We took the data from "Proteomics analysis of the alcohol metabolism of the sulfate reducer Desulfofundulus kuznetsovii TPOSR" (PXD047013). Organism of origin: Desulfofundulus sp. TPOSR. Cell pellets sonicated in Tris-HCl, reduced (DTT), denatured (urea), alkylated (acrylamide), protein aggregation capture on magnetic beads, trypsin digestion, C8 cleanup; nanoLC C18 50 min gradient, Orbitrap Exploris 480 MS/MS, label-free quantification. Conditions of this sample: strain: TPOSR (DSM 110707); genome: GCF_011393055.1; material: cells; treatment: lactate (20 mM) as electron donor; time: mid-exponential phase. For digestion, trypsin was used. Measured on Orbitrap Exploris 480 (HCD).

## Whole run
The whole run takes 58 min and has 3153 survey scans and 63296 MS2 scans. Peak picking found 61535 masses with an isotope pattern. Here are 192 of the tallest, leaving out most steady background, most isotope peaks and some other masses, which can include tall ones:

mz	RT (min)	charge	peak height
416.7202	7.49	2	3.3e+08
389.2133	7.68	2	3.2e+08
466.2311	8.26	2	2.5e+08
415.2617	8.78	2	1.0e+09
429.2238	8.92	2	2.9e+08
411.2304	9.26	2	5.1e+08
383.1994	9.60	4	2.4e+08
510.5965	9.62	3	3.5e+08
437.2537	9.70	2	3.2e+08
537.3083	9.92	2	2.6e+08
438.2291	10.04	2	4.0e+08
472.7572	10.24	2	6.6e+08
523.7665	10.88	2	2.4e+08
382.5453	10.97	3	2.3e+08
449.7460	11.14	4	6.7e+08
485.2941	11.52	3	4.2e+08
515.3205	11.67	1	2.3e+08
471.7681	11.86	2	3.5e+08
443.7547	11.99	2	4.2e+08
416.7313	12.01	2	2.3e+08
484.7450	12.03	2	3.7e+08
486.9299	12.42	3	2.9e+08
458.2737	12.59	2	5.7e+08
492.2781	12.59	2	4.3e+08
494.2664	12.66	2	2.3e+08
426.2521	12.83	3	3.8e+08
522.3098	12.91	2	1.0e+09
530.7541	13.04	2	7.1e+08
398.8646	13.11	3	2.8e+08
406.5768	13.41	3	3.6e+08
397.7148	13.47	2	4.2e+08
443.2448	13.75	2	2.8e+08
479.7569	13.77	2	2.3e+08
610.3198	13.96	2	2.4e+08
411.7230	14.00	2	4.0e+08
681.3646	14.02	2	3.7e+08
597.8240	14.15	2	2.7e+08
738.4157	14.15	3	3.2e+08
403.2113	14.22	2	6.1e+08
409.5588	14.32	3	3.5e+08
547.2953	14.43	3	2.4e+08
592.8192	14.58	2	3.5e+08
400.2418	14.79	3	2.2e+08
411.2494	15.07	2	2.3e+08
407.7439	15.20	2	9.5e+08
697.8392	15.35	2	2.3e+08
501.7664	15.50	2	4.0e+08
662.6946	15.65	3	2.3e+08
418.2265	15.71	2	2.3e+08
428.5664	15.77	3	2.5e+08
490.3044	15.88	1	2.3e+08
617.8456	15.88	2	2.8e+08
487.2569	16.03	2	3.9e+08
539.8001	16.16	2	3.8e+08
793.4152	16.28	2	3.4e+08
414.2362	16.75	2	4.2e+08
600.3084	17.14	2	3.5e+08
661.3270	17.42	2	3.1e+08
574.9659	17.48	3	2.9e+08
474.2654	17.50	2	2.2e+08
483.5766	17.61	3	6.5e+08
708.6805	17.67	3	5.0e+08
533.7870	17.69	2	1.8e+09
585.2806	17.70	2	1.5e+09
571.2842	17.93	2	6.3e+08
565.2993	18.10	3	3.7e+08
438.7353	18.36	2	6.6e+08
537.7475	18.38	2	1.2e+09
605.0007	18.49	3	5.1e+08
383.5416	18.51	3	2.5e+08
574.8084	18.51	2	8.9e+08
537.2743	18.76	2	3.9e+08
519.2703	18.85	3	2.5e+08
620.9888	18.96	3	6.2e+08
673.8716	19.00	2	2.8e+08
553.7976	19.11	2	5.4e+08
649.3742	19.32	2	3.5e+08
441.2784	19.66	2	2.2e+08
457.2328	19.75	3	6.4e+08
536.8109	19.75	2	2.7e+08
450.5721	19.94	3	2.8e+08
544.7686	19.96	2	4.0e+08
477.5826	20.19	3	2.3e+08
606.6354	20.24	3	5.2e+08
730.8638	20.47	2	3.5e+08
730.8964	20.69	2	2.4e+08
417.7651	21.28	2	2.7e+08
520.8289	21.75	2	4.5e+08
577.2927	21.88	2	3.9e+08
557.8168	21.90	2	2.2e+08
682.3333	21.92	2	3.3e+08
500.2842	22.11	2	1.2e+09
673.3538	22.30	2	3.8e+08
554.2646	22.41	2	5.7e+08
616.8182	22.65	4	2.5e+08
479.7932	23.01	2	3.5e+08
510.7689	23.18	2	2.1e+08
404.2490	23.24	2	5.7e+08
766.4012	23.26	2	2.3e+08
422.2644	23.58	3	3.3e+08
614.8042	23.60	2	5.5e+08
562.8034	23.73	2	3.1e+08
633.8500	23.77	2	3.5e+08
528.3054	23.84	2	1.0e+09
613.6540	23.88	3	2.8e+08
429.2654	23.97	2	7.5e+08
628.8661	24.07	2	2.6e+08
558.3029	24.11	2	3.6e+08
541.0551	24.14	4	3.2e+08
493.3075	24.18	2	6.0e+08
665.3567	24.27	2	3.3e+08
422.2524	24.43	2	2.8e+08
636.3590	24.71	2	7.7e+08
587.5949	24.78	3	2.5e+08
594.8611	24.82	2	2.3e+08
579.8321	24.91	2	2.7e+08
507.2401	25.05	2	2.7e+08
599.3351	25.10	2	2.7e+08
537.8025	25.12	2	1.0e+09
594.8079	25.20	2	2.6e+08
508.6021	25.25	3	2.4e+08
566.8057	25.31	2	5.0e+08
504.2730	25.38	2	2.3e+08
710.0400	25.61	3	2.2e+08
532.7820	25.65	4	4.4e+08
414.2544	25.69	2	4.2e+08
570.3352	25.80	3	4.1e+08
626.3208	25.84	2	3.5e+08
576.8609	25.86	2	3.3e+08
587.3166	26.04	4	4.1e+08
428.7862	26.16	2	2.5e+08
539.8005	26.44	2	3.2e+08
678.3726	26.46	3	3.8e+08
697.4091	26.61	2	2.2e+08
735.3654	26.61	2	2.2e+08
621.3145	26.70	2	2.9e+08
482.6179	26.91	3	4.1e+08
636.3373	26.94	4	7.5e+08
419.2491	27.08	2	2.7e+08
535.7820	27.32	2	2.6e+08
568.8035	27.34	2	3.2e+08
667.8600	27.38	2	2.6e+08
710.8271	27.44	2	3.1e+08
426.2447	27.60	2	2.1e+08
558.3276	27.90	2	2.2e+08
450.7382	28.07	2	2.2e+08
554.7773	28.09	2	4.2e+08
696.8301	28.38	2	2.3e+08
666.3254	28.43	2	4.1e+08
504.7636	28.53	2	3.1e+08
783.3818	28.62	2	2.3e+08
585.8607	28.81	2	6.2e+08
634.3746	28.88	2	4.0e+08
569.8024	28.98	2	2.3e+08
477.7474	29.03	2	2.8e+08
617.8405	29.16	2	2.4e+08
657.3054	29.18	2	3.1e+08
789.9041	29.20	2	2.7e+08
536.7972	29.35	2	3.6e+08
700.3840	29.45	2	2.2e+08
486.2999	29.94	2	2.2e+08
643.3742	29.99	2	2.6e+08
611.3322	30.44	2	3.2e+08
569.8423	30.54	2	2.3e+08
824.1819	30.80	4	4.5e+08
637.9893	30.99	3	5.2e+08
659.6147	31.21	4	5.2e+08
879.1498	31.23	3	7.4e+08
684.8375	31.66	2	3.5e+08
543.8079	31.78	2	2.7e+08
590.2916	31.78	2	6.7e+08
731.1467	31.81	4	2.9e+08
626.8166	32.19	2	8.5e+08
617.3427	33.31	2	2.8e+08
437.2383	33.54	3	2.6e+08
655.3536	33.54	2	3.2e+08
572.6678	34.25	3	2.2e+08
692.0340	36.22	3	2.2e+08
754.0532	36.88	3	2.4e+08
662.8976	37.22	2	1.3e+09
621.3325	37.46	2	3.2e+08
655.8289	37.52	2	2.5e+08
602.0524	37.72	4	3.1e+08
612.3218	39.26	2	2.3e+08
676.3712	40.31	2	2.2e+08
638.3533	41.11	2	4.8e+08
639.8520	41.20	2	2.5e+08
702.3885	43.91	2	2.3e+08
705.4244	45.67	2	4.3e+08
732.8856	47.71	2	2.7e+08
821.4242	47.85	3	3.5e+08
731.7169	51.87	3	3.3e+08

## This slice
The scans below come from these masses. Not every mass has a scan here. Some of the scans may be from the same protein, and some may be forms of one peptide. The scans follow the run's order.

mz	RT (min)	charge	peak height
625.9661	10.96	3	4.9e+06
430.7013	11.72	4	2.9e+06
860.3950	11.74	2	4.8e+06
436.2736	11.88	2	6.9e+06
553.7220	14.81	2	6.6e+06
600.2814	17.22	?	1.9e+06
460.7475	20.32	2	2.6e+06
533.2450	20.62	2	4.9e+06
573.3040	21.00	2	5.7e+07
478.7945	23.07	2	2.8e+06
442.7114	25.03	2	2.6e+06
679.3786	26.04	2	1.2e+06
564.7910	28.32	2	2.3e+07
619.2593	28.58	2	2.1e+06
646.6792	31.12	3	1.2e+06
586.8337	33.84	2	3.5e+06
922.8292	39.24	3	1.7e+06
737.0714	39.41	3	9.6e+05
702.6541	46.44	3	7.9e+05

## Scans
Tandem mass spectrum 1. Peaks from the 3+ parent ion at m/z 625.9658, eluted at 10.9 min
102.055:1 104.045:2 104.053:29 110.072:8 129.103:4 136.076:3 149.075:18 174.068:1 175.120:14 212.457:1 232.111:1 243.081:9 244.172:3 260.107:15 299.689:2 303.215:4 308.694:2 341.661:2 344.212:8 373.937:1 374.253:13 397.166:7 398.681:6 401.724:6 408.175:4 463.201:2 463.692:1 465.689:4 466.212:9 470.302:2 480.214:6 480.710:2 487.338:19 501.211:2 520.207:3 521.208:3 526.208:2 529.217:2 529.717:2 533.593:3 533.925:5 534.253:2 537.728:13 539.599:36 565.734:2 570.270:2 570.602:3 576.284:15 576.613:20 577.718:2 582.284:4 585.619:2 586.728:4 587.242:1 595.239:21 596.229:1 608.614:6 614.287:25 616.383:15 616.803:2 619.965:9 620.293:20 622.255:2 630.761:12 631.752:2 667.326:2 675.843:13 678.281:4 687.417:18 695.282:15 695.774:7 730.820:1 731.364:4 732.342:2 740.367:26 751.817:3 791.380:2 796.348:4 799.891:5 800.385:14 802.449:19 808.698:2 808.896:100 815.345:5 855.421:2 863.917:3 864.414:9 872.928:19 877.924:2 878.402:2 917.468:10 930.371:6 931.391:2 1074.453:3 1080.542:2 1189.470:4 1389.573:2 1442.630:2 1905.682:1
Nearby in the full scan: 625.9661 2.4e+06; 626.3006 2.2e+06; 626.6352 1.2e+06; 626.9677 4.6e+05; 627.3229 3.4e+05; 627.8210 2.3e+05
Best match: MQHERNYDDAELAKR
Reliability: near certain, 99%
Other contenders: n/a
Peak identities: 175.12 is y1, 303.22 is y2, 374.25 is y3, 487.34 is y4, 244.17 is y4++, 616.38 is y5, 308.69 is y5++, 687.42 is y6, 344.21 is y6++, 802.45 is y7, 401.72 is y7++, 917.47 is y8, 1080.54 is y9, 675.84 is y11++, 740.37 is y12++, 808.90 is y13++, 539.60 is y13+++, 872.93 is y14++, 582.28 is y14+++, 260.11 is b2, 397.17 is b3, 526.21 is b4, 341.66 is b5++, 796.35 is b6, 398.68 is b6++, 480.21 is b7++, 1074.45 is b8, 537.73 is b8++, 1189.47 is b9, 595.24 is b9++, 630.76 is b10++, 1389.57 is b11, 695.28 is b11++, 751.82 is b12++, 299.69 is y5-H2O++, 667.33 is y11-NH3++, 731.36 is y12-H2O++, 799.89 is y13-H2O++, 800.39 is y13-NH3++, 863.92 is y14-H2O++, 864.41 is y14-NH3++, 243.08 is b2-NH3, 529.22 is b8-NH3++, 586.73 is b9-NH3++, 232.11 is a2, 619.97 is p-H2O+++, 620.29 is p-NH3+++, 102.06 is immonium E, 104.05 is immonium M, 110.07 is immonium H, 136.08 is immonium Y, 529.72 is b8-NH3++ M+1

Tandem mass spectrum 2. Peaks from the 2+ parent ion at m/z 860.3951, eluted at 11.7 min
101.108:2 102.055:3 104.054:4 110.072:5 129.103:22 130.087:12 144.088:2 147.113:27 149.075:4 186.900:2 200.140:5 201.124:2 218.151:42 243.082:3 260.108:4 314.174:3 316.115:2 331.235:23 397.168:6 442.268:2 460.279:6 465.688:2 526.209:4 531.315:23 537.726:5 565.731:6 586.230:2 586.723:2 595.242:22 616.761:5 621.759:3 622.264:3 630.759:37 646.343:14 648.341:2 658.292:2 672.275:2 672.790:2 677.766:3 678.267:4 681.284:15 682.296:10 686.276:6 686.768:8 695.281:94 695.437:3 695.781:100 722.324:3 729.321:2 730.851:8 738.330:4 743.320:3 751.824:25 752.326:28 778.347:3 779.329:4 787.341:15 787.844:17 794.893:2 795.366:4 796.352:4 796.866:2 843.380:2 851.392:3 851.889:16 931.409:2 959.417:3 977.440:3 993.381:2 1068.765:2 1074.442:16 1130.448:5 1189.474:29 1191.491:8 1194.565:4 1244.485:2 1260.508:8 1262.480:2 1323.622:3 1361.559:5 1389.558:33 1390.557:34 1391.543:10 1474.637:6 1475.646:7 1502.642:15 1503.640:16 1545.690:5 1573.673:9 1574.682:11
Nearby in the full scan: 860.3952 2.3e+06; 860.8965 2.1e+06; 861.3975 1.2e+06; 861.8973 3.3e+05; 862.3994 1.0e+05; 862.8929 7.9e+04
Compared with scan 1, this peptide measures about 156.10 Da lighter. Recurring here: scan 1's b8, b8++, b9, b9++, b10++, b11, b11++ and b12++. Moved by the same mass: that scan's y2 to 147.11 (y1 here), y3 to 218.15 (y2 here), y4 to 331.24 (y3 here), y5 to 460.28 (y4 here), y6 to 531.32 (y5 here).
Best match: MQHERNYDDAELAK
Reliability: near certain, 99%
Other contenders: n/a
Peak identities: 147.11 is y1, 218.15 is y2, 331.24 is y3, 460.28 is y4, 531.32 is y5, 646.34 is y6, 1323.62 is y11, 730.85 is y12++, 260.11 is b2, 397.17 is b3, 526.21 is b4, 796.35 is b6, 959.42 is b7, 1074.44 is b8, 537.73 is b8++, 1189.47 is b9, 595.24 is b9++, 1260.51 is b10, 630.76 is b10++, 1389.56 is b11, 695.28 is b11++, 1502.64 is b12, 751.82 is b12++, 1573.67 is b13, 787.34 is b13++, 129.10 is y1-H2O, 130.09 is y1-NH3, 200.14 is y2-H2O, 201.12 is y2-NH3, 442.27 is y4-H2O, 722.32 is y12-NH3++, 243.08 is b2-NH3, 778.35 is b6-H2O, 779.33 is b6-NH3, 586.23 is b9-H2O++, 586.72 is b9-NH3++, 621.76 is b10-H2O++, 686.28 is b11-H2O++, 686.77 is b11-NH3++, 1361.56 is a11, 1474.64 is a12, 1545.69 is a13, 851.39 is p-H2O++, 851.89 is p-NH3++, 314.17 is internal AEL, 316.12 is internal DAE, 101.11 is immonium K, 102.06 is immonium E, 104.05 is immonium M, 110.07 is immonium H, 622.26 is b10-H2O++ M+1, 695.78 is b11++ M+1, 752.33 is b12++ M+1, 787.84 is b13++ M+1, 1390.56 is b11 M+1, 1475.65 is a12 M+1, 1503.64 is b12 M+1, 1574.68 is b13 M+1

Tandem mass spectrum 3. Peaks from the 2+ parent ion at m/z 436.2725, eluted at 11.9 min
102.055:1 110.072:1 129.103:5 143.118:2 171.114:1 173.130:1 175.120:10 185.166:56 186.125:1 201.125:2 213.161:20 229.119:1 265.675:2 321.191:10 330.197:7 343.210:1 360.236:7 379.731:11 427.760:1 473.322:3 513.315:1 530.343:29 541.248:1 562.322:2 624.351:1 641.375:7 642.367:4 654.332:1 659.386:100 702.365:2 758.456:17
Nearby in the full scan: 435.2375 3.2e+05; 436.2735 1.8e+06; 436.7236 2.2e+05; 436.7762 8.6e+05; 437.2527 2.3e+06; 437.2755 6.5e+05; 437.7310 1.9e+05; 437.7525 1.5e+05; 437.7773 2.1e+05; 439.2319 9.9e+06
Best match: LVEGLGKR
Reliability: near certain, 99%
Other contenders: n/a
Peak identities: 175.12 is y1, 360.24 is y3, 473.32 is y4, 530.34 is y5, 265.68 is y5++, 659.39 is y6, 330.20 is y6++, 758.46 is y7, 379.73 is y7++, 213.16 is b2, 343.21 is y3-NH3, 513.32 is y5-NH3, 641.38 is y6-H2O, 321.19 is y6-H2O++, 185.17 is a2, 427.76 is p-NH3++, 143.12 is internal GL-CO, 171.11 is internal GL, 186.13 is internal GK, 201.13 is internal VE-CO, 229.12 is internal VE, 102.06 is immonium E

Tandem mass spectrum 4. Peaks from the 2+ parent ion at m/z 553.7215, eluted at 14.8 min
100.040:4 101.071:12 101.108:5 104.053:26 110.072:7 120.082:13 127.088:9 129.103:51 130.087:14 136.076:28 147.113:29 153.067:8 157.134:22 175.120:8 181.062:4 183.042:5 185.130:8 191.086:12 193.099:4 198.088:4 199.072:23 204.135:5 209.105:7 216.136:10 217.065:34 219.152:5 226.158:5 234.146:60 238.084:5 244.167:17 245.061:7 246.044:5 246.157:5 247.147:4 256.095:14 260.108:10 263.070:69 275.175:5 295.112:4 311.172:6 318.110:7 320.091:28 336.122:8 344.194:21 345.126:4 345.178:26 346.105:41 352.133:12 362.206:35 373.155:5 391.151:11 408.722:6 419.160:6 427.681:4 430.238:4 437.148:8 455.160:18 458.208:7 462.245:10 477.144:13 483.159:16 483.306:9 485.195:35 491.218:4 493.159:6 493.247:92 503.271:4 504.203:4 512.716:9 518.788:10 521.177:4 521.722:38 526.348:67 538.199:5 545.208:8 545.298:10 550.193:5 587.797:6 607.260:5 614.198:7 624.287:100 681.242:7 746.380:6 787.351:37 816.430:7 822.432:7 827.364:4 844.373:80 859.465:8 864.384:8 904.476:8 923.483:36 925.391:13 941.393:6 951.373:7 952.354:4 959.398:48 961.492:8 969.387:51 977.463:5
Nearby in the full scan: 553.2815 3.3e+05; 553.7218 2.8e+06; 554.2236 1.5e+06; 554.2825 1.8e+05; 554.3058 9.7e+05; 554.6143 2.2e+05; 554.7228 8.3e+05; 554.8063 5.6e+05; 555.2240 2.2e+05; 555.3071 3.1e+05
Best match: M[+15.9949]DGYMMQSK
Reliability: near certain, 99%
Other contenders: n/a
Peak identities: 147.11 is y1, 234.15 is y2, 362.21 is y3, 493.25 is y4, 624.29 is y5, 787.35 is y6, 844.37 is y7, 959.40 is y8, 263.07 is b2, 320.09 is b3, 483.16 is b4, 614.20 is b5, 129.10 is y1-H2O, 130.09 is y1-NH3, 216.14 is y2-H2O, 344.19 is y3-H2O, 345.18 is y3-NH3, 607.26 is y5-NH3, 941.39 is y8-H2O, 199.07 is b2-CH4SO, 245.06 is b2-H2O, 256.10 is b3-CH4SO, 419.16 is b4-CH4SO, 681.24 is b6-CH4SO, 455.16 is a4, 521.72 is p-CH4SO++, 545.21 is p-NH3++, 260.11 is internal MQ, 295.11 is internal YM, 336.12 is internal DGY, 352.13 is internal GYM, 391.15 is internal MMQ, 101.07 is immonium Q, 101.11 is immonium K, 104.05 is immonium M, 136.08 is immonium Y

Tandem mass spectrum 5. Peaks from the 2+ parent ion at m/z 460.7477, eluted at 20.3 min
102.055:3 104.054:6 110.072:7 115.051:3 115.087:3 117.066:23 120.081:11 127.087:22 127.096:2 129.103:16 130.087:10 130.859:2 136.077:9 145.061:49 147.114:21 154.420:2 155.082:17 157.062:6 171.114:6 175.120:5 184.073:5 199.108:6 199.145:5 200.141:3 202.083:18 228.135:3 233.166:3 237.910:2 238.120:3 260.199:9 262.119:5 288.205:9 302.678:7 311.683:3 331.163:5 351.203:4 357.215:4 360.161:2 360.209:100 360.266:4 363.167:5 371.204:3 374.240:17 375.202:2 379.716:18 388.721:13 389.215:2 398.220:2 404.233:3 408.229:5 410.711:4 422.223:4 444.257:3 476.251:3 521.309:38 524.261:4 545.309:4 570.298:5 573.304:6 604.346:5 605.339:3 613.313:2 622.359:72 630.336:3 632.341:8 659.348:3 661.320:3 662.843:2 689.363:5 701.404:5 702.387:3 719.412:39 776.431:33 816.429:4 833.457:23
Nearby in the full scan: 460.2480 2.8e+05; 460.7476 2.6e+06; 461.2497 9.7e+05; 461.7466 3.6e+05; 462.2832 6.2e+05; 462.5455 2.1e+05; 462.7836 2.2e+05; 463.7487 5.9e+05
Best match: SGGPTFNIK
Reliability: near certain, 99%
Other contenders: n/a
Peak identities: 147.11 is y1, 260.20 is y2, 374.24 is y3, 521.31 is y4, 622.36 is y5, 311.68 is y5++, 719.41 is y6, 360.21 is y6++, 776.43 is y7, 388.72 is y7++, 833.46 is y8, 145.06 is b2, 202.08 is b3, 129.10 is y1-H2O, 130.09 is y1-NH3, 357.22 is y3-NH3, 604.35 is y5-H2O, 605.34 is y5-NH3, 302.68 is y5-H2O++, 701.40 is y6-H2O, 702.39 is y6-NH3, 351.20 is y6-H2O++, 379.72 is y7-H2O++, 816.43 is y8-NH3, 408.23 is y8-H2O++, 184.07 is b3-H2O, 117.07 is a2, 115.05 is internal GG, 127.09 is internal GP-CO, 155.08 is internal GP, 171.11 is internal PT-CO, 199.11 is internal PT, 200.14 is internal NI-CO, 228.14 is internal NI, 262.12 is internal FN, 363.17 is internal TFN, 375.20 is internal FNI, 476.25 is internal TFNI, 573.30 is internal PTFNI, 120.08 is immonium F

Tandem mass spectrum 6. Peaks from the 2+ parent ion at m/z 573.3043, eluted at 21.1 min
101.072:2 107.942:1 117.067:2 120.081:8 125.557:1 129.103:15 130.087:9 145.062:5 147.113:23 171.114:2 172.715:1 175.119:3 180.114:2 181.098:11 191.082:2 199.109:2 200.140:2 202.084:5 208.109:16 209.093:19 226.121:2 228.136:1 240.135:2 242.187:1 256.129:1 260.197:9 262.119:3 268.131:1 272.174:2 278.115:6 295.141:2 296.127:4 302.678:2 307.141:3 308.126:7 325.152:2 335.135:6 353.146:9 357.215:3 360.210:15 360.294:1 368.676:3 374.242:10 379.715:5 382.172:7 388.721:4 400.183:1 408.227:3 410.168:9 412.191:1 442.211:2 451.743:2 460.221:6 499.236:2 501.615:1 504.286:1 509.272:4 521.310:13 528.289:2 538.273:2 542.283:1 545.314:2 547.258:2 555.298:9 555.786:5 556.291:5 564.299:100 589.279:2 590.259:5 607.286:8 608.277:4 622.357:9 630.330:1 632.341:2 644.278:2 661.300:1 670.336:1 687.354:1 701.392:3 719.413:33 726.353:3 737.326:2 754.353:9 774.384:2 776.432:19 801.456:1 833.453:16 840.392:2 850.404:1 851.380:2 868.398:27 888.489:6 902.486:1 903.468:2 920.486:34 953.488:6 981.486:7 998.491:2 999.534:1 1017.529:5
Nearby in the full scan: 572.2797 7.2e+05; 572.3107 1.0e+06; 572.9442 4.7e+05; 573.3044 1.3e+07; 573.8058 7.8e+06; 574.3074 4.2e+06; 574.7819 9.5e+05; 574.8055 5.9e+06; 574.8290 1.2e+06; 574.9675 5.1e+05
Compared with scan 5, the neutral mass is about 225.11 Da heavier. Recurring here: scan 5's y3, y4, y5, y6, y6++, y7, y7++ and y8.
Best match: QPSGGPTFNIK
Reliability: near certain, 99%
Other contenders: n/a
Peak identities: 147.11 is y1, 260.20 is y2, 374.24 is y3, 521.31 is y4, 622.36 is y5, 719.41 is y6, 360.21 is y6++, 776.43 is y7, 388.72 is y7++, 833.45 is y8, 920.49 is y9, 509.27 is y10++, 226.12 is b2, 129.10 is y1-H2O, 130.09 is y1-NH3, 242.19 is y2-H2O, 357.22 is y3-NH3, 504.29 is y4-NH3, 302.68 is y5-H2O++, 379.72 is y7-H2O++, 408.23 is y8-H2O++, 903.47 is y9-NH3, 451.74 is y9-H2O++, 999.53 is y10-H2O, 208.11 is b2-H2O, 209.09 is b2-NH3, 295.14 is b3-H2O, 296.13 is b3-NH3, 353.15 is b4-NH3, 410.17 is b5-NH3, 607.29 is b7-H2O, 754.35 is b8-H2O, 868.40 is b9-H2O, 981.49 is b10-H2O, 101.07 is a1, 564.30 is p-H2O++, 117.07 is internal SG-CO, 145.06 is internal SG, 171.11 is internal PT-CO, 181.10 is internal PT-H2O, 199.11 is internal PT, 200.14 is internal NI-CO, 202.08 is internal SGG, 228.14 is internal NI, 256.13 is internal GPT, 262.12 is internal FN, 460.22 is internal PTFN, 120.08 is immonium F

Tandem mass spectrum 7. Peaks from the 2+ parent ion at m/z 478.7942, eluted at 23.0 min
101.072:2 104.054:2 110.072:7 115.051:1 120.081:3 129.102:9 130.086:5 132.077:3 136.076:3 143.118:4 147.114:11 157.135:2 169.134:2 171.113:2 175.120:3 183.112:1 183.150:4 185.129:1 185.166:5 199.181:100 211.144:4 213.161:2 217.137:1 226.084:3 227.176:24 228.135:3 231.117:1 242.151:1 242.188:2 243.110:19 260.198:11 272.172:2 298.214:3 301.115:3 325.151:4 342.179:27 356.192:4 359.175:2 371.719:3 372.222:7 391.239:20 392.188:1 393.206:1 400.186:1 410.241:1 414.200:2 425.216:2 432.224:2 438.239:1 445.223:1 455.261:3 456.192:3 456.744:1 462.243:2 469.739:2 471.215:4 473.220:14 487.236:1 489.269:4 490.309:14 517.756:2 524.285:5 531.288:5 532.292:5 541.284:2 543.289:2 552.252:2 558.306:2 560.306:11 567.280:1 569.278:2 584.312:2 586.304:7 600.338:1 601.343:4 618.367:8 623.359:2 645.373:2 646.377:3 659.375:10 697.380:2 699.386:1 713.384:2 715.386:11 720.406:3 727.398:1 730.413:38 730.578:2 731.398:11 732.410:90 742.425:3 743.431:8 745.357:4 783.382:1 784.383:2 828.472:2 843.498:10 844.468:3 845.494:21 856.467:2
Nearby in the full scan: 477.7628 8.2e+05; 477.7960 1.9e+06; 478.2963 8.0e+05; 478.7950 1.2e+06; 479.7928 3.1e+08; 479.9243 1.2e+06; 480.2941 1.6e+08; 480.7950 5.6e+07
Best match: ILAVANDLK
Reliability: near certain, 99%
Other contenders: n/a
Peak identities: 147.11 is y1, 260.20 is y2, 489.27 is y4, 560.31 is y5, 659.38 is y6, 730.41 is y7, 843.50 is y8, 227.18 is b2, 298.21 is b3, 129.10 is y1-H2O, 130.09 is y1-NH3, 242.19 is y2-H2O, 713.38 is y7-NH3, 199.18 is a2, 242.15 is internal AVA, 301.12 is internal AND, 356.19 is internal AVAN, 400.19 is internal VAND, 414.20 is internal ANDL

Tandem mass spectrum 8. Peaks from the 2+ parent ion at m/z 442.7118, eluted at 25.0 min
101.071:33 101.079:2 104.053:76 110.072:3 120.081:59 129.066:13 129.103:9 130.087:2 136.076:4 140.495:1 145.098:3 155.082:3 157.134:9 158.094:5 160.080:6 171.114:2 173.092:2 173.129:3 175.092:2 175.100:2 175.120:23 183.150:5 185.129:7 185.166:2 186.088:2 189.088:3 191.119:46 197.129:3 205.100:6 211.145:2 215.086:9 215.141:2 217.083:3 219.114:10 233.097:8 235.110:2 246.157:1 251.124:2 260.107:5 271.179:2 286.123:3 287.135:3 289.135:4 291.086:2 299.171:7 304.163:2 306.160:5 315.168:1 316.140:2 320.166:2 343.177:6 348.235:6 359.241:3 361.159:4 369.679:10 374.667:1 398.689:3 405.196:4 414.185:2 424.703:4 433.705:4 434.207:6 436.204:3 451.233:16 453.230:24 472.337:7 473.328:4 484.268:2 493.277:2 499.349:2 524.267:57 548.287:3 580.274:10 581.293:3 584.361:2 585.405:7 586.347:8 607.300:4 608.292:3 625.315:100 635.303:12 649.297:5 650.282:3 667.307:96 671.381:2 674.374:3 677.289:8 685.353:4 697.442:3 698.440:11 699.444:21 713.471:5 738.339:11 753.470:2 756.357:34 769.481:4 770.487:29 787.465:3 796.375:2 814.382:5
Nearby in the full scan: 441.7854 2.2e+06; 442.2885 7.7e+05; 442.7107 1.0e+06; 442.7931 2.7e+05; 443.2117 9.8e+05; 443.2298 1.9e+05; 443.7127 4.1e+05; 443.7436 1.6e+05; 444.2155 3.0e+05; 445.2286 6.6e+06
Best match: GAMTAFMR
Reliability: near certain, 99%
Other contenders: n/a
Peak identities: 175.12 is y1, 306.16 is y2, 453.23 is y3, 524.27 is y4, 625.32 is y5, 756.36 is y6, 129.07 is b2, 260.11 is b3, 361.16 is b4, 158.09 is y1-NH3, 289.14 is y2-NH3, 436.20 is y3-NH3, 607.30 is y5-H2O, 608.29 is y5-NH3, 738.34 is y6-H2O, 369.68 is y6-H2O++, 405.20 is y7-H2O++, 414.19 is b5-H2O, 101.07 is a2, 433.71 is p-H2O++, 145.10 is internal TA-CO, 155.08 is internal TA-H2O, 173.09 is internal TA, 191.12 is internal AF-CO, 205.10 is internal MT-CO, 215.09 is internal MT-H2O, 219.11 is internal AF, 233.10 is internal MT, 104.05 is immonium M, 120.08 is immonium F

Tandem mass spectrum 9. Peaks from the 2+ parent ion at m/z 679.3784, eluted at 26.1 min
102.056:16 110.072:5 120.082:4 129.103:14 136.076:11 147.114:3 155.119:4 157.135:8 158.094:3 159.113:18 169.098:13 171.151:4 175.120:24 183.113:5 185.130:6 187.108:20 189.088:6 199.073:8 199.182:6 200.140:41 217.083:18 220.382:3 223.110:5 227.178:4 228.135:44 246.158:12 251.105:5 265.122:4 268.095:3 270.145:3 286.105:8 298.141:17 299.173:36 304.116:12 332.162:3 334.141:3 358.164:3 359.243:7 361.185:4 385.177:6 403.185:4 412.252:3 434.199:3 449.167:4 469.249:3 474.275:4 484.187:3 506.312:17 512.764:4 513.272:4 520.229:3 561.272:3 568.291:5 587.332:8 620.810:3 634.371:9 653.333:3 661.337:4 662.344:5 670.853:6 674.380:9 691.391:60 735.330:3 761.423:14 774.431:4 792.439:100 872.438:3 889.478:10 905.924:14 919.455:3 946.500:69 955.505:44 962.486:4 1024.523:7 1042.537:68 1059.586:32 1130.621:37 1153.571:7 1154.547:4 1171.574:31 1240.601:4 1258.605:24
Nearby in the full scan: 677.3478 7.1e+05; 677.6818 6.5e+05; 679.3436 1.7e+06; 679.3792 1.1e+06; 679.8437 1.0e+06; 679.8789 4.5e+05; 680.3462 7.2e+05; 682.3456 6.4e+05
Best match: NIAIGQSSIIADR
Reliability: near certain, 99%
Other contenders: n/a
Peak identities: 175.12 is y1, 361.19 is y3, 674.38 is y6, 761.42 is y7, 889.48 is y8, 946.50 is y9, 1059.59 is y10, 1130.62 is y11, 228.14 is b2, 299.17 is b3, 158.09 is y1-NH3, 200.14 is a2

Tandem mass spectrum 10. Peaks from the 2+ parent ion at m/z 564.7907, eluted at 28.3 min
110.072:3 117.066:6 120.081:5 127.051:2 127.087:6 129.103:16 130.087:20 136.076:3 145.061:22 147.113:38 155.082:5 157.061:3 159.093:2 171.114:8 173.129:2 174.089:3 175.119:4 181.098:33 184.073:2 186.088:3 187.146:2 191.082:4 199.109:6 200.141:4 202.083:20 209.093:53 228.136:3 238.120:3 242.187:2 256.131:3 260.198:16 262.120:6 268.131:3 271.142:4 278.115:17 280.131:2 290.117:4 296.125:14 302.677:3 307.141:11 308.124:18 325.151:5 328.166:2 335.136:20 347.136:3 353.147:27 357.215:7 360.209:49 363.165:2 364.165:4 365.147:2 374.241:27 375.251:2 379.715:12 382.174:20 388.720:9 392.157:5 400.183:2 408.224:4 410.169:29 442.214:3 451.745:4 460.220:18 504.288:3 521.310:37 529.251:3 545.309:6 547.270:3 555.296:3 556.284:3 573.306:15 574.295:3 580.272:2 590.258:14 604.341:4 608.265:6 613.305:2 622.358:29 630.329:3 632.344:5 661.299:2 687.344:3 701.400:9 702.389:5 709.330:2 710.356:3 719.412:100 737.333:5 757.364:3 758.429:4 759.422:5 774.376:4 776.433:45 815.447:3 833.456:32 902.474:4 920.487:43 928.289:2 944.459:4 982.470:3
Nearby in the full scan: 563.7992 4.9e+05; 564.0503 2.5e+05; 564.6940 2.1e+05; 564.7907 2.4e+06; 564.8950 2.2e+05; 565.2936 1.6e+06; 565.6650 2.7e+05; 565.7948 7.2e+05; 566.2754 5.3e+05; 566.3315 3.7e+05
Compared with scan 6, the neutral mass is about 17.03 Da lighter. Recurring here: scan 6's y4, y5, y6, y6++, y7, y7++, y8 and y9. Moved by the same mass: that scan's b2 to 209.09.
Best match: [-17.0265]-QPSGGPTFNIK
Reliability: near certain, 99%
Other contenders: n/a
Peak identities: 147.11 is y1, 260.20 is y2, 374.24 is y3, 521.31 is y4, 622.36 is y5, 719.41 is y6, 360.21 is y6++, 776.43 is y7, 388.72 is y7++, 833.46 is y8, 920.49 is y9, 209.09 is b2, 296.13 is b3, 353.15 is b4, 410.17 is b5, 608.27 is b7, 982.47 is b10, 129.10 is y1-H2O, 130.09 is y1-NH3, 242.19 is y2-H2O, 357.22 is y3-NH3, 504.29 is y4-NH3, 302.68 is y5-H2O++, 701.40 is y6-H2O, 702.39 is y6-NH3, 758.43 is y7-H2O, 379.72 is y7-H2O++, 815.45 is y8-H2O, 408.22 is y8-H2O++, 902.47 is y9-H2O, 451.75 is y9-H2O++, 191.08 is b2-H2O, 278.12 is b3-H2O, 335.14 is b4-H2O, 392.16 is b5-H2O, 590.26 is b7-H2O, 737.33 is b8-H2O, 181.10 is a2, 268.13 is a3, 325.15 is a4, 382.17 is a5, 580.27 is a7, 117.07 is internal SG-CO, 127.05 is internal SG-H2O, 127.09 is internal GP-CO, 145.06 is internal SG, 155.08 is internal GP, 171.11 is internal PT-CO, 184.07 is internal SGG-H2O, 199.11 is internal PT, 200.14 is internal NI-CO, 202.08 is internal SGG, 228.14 is internal NI, 238.12 is internal GPT-H2O, 256.13 is internal GPT, 262.12 is internal FN, 363.17 is internal TFN, 460.22 is internal PTFN, 573.31 is internal PTFNI, 120.08 is immonium F

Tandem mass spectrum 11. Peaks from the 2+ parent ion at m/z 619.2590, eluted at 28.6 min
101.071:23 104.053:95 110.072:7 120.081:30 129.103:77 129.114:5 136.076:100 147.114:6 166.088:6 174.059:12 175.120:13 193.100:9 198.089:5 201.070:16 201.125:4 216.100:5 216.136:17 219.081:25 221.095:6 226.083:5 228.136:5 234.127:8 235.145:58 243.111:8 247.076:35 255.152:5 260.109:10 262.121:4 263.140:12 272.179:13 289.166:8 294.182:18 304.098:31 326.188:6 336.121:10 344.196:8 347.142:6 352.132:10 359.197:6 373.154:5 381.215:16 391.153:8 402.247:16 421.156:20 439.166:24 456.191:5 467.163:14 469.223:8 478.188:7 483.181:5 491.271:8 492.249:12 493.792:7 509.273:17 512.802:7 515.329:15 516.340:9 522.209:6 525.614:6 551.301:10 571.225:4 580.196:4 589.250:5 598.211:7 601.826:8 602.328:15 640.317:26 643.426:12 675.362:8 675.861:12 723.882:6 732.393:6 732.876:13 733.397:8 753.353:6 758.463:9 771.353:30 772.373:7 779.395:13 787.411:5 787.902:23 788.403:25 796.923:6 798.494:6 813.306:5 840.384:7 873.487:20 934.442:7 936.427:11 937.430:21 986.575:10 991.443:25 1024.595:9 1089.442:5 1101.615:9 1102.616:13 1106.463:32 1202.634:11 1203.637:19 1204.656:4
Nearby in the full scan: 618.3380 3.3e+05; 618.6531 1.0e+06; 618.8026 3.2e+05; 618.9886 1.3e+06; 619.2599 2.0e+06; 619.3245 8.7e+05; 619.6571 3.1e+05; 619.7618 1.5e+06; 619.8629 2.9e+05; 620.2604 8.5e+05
Best match: MDGYMMQSKF
Reliability: near certain, 99%
Other contenders: n/a
Peak identities: 166.09 is y1, 294.18 is y2, 381.22 is y3, 509.27 is y4, 640.32 is y5, 771.35 is y6, 991.44 is y8, 1106.46 is y9, 247.08 is b2, 304.10 is b3, 467.16 is b4, 598.21 is b5, 491.27 is y4-H2O, 492.25 is y4-NH3, 753.35 is y6-H2O, 1089.44 is y9-NH3, 580.20 is b5-H2O, 219.08 is a2, 439.17 is a4, 336.12 is internal DGY, 344.20 is internal QSK, 347.14 is internal MQS, 352.13 is internal GYM, 101.07 is immonium Q, 104.05 is immonium M, 120.08 is immonium F, 136.08 is immonium Y

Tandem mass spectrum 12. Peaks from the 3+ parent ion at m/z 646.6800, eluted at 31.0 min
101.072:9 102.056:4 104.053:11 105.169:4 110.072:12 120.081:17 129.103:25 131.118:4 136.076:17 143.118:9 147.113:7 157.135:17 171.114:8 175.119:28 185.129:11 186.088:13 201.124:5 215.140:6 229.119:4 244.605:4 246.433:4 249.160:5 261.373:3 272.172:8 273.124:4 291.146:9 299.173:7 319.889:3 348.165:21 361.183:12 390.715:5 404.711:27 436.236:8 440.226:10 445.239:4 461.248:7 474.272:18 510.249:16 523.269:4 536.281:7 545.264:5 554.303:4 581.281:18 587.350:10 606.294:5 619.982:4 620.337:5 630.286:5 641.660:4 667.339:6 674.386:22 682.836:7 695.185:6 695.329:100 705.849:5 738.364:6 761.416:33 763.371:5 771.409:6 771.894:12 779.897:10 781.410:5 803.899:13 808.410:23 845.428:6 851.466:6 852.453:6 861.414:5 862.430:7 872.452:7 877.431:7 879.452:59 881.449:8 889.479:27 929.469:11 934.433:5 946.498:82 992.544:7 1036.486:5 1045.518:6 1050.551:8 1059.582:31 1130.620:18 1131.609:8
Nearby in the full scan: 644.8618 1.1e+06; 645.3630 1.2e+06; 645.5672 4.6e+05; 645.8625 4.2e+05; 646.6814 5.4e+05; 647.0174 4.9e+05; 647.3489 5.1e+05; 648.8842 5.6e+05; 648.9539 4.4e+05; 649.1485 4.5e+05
Relative to scan 9, this peptide measures about 580.28 Da heavier. The peaks in common include scan 9's y1, y3, y6, y7, y8, y9, y10 and y11. Shifted by that mass: that scan's b2 to 808.41 (b8 here), b3 to 879.45 (b9 here).
Best match: HAGPFANIAIGQSSIIADR
Reliability: near certain, 99%
Other contenders: n/a
Peak identities: 175.12 is y1, 361.18 is y3, 474.27 is y4, 587.35 is y5, 674.39 is y6, 761.42 is y7, 889.48 is y8, 445.24 is y8++, 946.50 is y9, 1059.58 is y10, 1130.62 is y11, 510.25 is b5, 581.28 is b6, 291.15 is b6++, 695.33 is b7, 348.17 is b7++, 808.41 is b8, 404.71 is b8++, 879.45 is b9, 440.23 is b9++, 992.54 is b10, 273.12 is y2-NH3, 872.45 is y8-NH3, 436.24 is y8-H2O++, 929.47 is y9-NH3, 862.43 is b9-NH3, 667.34 is b14-H2O++, 143.12 is internal IG-CO, 157.14 is internal IA-CO, 171.11 is internal IG, 185.13 is internal IA, 186.09 is internal AN, 201.12 is internal SI, 299.17 is internal ANI, 101.07 is immonium Q, 110.07 is immonium H, 120.08 is immonium F

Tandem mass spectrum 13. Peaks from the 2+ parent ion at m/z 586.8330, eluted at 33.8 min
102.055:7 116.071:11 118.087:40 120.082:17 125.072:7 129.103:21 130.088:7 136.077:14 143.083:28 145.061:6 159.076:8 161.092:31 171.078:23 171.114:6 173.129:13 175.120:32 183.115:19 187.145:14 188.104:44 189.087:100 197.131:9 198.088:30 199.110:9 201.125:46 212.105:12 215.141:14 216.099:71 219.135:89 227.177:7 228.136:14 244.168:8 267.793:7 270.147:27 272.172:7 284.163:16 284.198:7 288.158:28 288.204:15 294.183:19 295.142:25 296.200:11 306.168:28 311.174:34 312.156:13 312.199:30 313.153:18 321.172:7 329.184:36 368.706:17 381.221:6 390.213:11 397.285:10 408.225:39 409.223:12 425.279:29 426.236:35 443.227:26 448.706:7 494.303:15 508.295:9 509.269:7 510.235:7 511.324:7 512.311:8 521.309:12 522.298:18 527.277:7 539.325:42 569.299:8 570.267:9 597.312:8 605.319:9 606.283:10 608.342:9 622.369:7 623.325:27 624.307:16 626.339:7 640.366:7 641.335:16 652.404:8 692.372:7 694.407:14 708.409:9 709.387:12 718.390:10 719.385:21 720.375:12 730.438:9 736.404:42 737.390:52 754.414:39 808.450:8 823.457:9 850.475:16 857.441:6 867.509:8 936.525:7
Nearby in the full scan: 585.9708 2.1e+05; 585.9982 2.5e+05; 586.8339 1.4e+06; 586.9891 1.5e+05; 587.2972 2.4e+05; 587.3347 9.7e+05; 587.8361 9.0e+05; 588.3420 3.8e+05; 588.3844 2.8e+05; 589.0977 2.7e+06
Best match: NTINPTLISTV
Reliability: near certain, 99%
Other contenders: n/a
Peak identities: 118.09 is y1, 219.14 is y2, 306.17 is y3, 730.44 is y7, 216.10 is b2, 329.18 is b3, 443.23 is b4, 641.34 is b6, 754.41 is b7, 201.13 is y2-H2O, 288.16 is y3-H2O, 198.09 is b2-H2O, 311.17 is b3-H2O, 312.16 is b3-NH3, 624.31 is b6-NH3, 736.40 is b7-H2O, 737.39 is b7-NH3, 850.48 is b8-NH3, 936.53 is b9-H2O, 188.10 is a2, 295.14 is internal NPT-H2O, 313.15 is internal NPT, 425.28 is internal PTLI, 426.24 is internal TINP, 512.31 is internal PTLIS

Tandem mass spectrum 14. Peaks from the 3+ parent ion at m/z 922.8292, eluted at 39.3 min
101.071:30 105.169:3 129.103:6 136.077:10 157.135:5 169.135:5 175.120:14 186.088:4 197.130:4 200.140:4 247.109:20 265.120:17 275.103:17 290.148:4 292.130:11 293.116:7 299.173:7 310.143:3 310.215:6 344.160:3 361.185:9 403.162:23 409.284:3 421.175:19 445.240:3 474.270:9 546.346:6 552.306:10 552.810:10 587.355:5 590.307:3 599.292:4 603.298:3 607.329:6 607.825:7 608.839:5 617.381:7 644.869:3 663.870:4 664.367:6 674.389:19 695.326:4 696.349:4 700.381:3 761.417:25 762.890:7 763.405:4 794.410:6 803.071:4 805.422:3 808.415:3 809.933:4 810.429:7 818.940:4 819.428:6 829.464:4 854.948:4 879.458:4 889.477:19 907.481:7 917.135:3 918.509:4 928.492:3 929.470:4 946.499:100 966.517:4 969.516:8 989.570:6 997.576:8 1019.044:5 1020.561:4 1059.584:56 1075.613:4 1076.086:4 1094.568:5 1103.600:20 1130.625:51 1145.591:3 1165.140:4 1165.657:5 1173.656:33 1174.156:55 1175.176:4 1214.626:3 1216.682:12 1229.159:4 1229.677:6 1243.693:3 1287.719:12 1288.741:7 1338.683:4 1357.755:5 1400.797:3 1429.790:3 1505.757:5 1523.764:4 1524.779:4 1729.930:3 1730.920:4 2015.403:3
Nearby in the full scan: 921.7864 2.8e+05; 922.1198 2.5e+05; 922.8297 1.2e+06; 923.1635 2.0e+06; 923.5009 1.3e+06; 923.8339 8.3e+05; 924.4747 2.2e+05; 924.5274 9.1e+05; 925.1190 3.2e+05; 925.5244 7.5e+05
Compared with scan 12, the neutral mass is about 828.45 Da heavier. Shared peaks include scan 12's y5, y6, y7, y8, y8++, y9, y10 and y11. Shifted by that mass, divided by the ion's charge: scan 12's b5 to 1338.68 (b12 here), b7 to 1523.76 (b14 here), b8++ to 818.94 (b15++ here).
Best match: EYQPVLVHAGPFANIAIGQSSIIADR
Reliability: near certain, 99%
Other contenders: n/a
Peak identities: 175.12 is y1, 290.15 is y2, 361.19 is y3, 474.27 is y4, 587.36 is y5, 674.39 is y6, 761.42 is y7, 889.48 is y8, 445.24 is y8++, 946.50 is y9, 1059.58 is y10, 1130.63 is y11, 1243.69 is y12, 1357.76 is y13, 1729.93 is y17, 969.52 is y19++, 1019.04 is y20++, 1173.66 is y23++, 293.12 is b2, 421.18 is b3, 966.52 is b8, 1094.57 is b10, 1338.68 is b12, 1523.76 is b14, 818.94 is b15++, 344.16 is y3-NH3, 928.49 is y9-H2O, 929.47 is y9-NH3, 1165.14 is y23-NH3++, 1229.16 is y24-NH3++, 275.10 is b2-H2O, 403.16 is b3-H2O, 599.29 is b5-H2O, 1505.76 is b14-H2O, 809.93 is b15-H2O++, 810.43 is b15-NH3++, 265.12 is a2, 169.14 is internal PV-CO, 186.09 is internal AN, 197.13 is internal PV, 292.13 is internal YQ, 299.17 is internal ANI, 310.22 is internal PVL, 409.28 is internal PVLV, 546.35 is internal PVLVH, 617.38 is internal PVLVHA, 101.07 is immonium Q, 136.08 is immonium Y, 1174.16 is y23++ M+1, 1524.78 is b14 M+1, 1730.92 is y17 M+1

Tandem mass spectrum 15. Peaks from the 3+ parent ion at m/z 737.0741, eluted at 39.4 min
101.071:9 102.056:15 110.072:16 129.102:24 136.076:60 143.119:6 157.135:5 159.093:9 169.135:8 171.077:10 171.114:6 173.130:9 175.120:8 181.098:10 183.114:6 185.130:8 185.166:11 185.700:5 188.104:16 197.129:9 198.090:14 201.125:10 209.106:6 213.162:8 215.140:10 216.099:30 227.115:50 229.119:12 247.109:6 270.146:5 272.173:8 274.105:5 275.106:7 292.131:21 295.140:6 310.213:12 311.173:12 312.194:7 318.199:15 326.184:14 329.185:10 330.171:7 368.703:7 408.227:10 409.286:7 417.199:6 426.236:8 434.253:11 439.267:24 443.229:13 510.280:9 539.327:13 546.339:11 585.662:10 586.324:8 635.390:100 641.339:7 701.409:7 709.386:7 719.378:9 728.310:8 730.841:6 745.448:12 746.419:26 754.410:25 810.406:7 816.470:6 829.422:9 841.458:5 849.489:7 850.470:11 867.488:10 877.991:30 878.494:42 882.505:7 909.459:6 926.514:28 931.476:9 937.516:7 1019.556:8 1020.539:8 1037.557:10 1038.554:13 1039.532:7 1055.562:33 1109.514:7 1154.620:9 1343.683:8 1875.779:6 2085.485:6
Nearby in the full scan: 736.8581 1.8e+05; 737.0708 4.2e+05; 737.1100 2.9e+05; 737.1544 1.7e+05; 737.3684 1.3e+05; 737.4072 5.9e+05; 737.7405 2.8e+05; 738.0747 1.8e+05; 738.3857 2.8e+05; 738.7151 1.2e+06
Relative to scan 13, this peptide measures about 1036.55 Da heavier. Shared peaks include that scan's b2, b3, b4 and b7.
Best match: NTINPTLISTVEYQPVLVHA
Reliability: near certain, 99%
Other contenders: n/a
Peak identities: 227.12 is y2, 326.18 is y3, 439.27 is y4, 635.39 is y6, 318.20 is y6++, 926.51 is y8, 216.10 is b2, 329.19 is b3, 443.23 is b4, 754.41 is b7, 867.49 is b8, 1055.56 is b10, 209.11 is y2-H2O, 746.42 is y7-NH3, 719.38 is y13-H2O++, 198.09 is b2-H2O, 311.17 is b3-H2O, 849.49 is b8-H2O, 850.47 is b8-NH3, 937.52 is b9-NH3, 1037.56 is b10-H2O, 1038.55 is b10-NH3, 188.10 is a2, 169.14 is internal PV-CO, 173.13 is internal IS-CO, 183.11 is internal IS-H2O, 185.17 is internal VL-CO, 197.13 is internal PV, 201.13 is internal IS, 213.16 is internal VL, 215.14 is internal TI, 229.12 is internal VE, 292.13 is internal YQ, 310.21 is internal PVL, 312.19 is internal PTL, 409.29 is internal PVLV, 417.20 is internal STVE, 426.24 is internal TINP, 546.34 is internal PVLVH, 101.07 is immonium Q, 102.06 is immonium E, 110.07 is immonium H, 136.08 is immonium Y

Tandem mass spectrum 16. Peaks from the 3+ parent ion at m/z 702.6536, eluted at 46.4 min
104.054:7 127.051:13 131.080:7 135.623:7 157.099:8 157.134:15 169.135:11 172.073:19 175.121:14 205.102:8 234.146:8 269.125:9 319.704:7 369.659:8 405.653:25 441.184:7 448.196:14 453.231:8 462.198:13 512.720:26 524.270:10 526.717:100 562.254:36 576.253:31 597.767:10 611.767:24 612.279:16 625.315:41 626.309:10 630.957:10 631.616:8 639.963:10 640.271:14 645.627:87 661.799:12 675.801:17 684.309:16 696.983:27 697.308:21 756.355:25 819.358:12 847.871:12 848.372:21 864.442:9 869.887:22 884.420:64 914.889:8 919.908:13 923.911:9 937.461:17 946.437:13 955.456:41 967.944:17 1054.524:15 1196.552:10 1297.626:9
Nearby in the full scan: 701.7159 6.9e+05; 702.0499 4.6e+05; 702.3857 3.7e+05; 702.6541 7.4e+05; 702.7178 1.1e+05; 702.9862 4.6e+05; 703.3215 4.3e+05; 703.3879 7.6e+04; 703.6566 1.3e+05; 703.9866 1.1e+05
Compared with scan 8, this peptide measures about 1221.53 Da heavier. Shared peaks include that scan's y1, y3, y4, y5 and y6.
Best match: GNPVTTSDLEVAGAMTAFMR and a calcium ion in place of two protons (+37.947 Da), position not fixed by the fragments
Reliability: very likely, 90%
Other contenders: n/a
Peak identities: 175.12 is y1, 453.23 is y3, 524.27 is y4, 625.32 is y5, 756.36 is y6, 884.42 is y8, 955.46 is y9, 1054.52 is y10, 819.36 is y15++, 869.89 is y16++, 967.94 is y18++, 645.63 is y18+++, 172.07 is b2, 269.13 is b3, 696.98 is p-NH3+++, 104.05 is immonium M

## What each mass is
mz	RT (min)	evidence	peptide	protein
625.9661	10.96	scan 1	MQHERNYDDAELAKR	fhs
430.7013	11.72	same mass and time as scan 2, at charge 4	MQHERNYDDAELAK	fhs
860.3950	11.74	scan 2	MQHERNYDDAELAK	fhs
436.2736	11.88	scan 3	LVEGLGKR	fhs
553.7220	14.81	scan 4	M[+15.9949]DGYMMQSK	fhs
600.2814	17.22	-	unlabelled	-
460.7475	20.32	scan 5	SGGPTFNIK	fhs
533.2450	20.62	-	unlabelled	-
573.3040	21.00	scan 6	QPSGGPTFNIK	fhs
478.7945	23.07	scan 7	ILAVANDLK	fhs
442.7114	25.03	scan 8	GAMTAFMR	fhs
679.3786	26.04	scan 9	NIAIGQSSIIADR	fhs
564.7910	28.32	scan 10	[-17.0265]-QPSGGPTFNIK	fhs
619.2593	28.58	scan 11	MDGYMMQSKF	fhs
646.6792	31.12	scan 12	HAGPFANIAIGQSSIIADR	fhs
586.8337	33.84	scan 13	NTINPTLISTV	fhs
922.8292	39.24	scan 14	EYQPVLVHAGPFANIAIGQSSIIADR	fhs
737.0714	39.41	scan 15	NTINPTLISTVEYQPVLVHA	fhs
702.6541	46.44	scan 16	GNPVTTSDLEVAGAMTAFMR and a calcium ion in place of two protons (+37.947 Da), position not fixed by the fragments	fhs

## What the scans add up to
- Scans 1, 2, 3, 4, 5, 6, 7, 8, 9, 10, 11, 12, 13, 14, 15 and 16: 15 peptides of Formate--tetrahydrofolate ligase (fhs, A0A1M6DXT7, Desulfofundulus thermosubterraneus). These scans cover residues 86-93, 103-113, 156-170, 206-215, 226-234 and 251-307 of its 586 residues.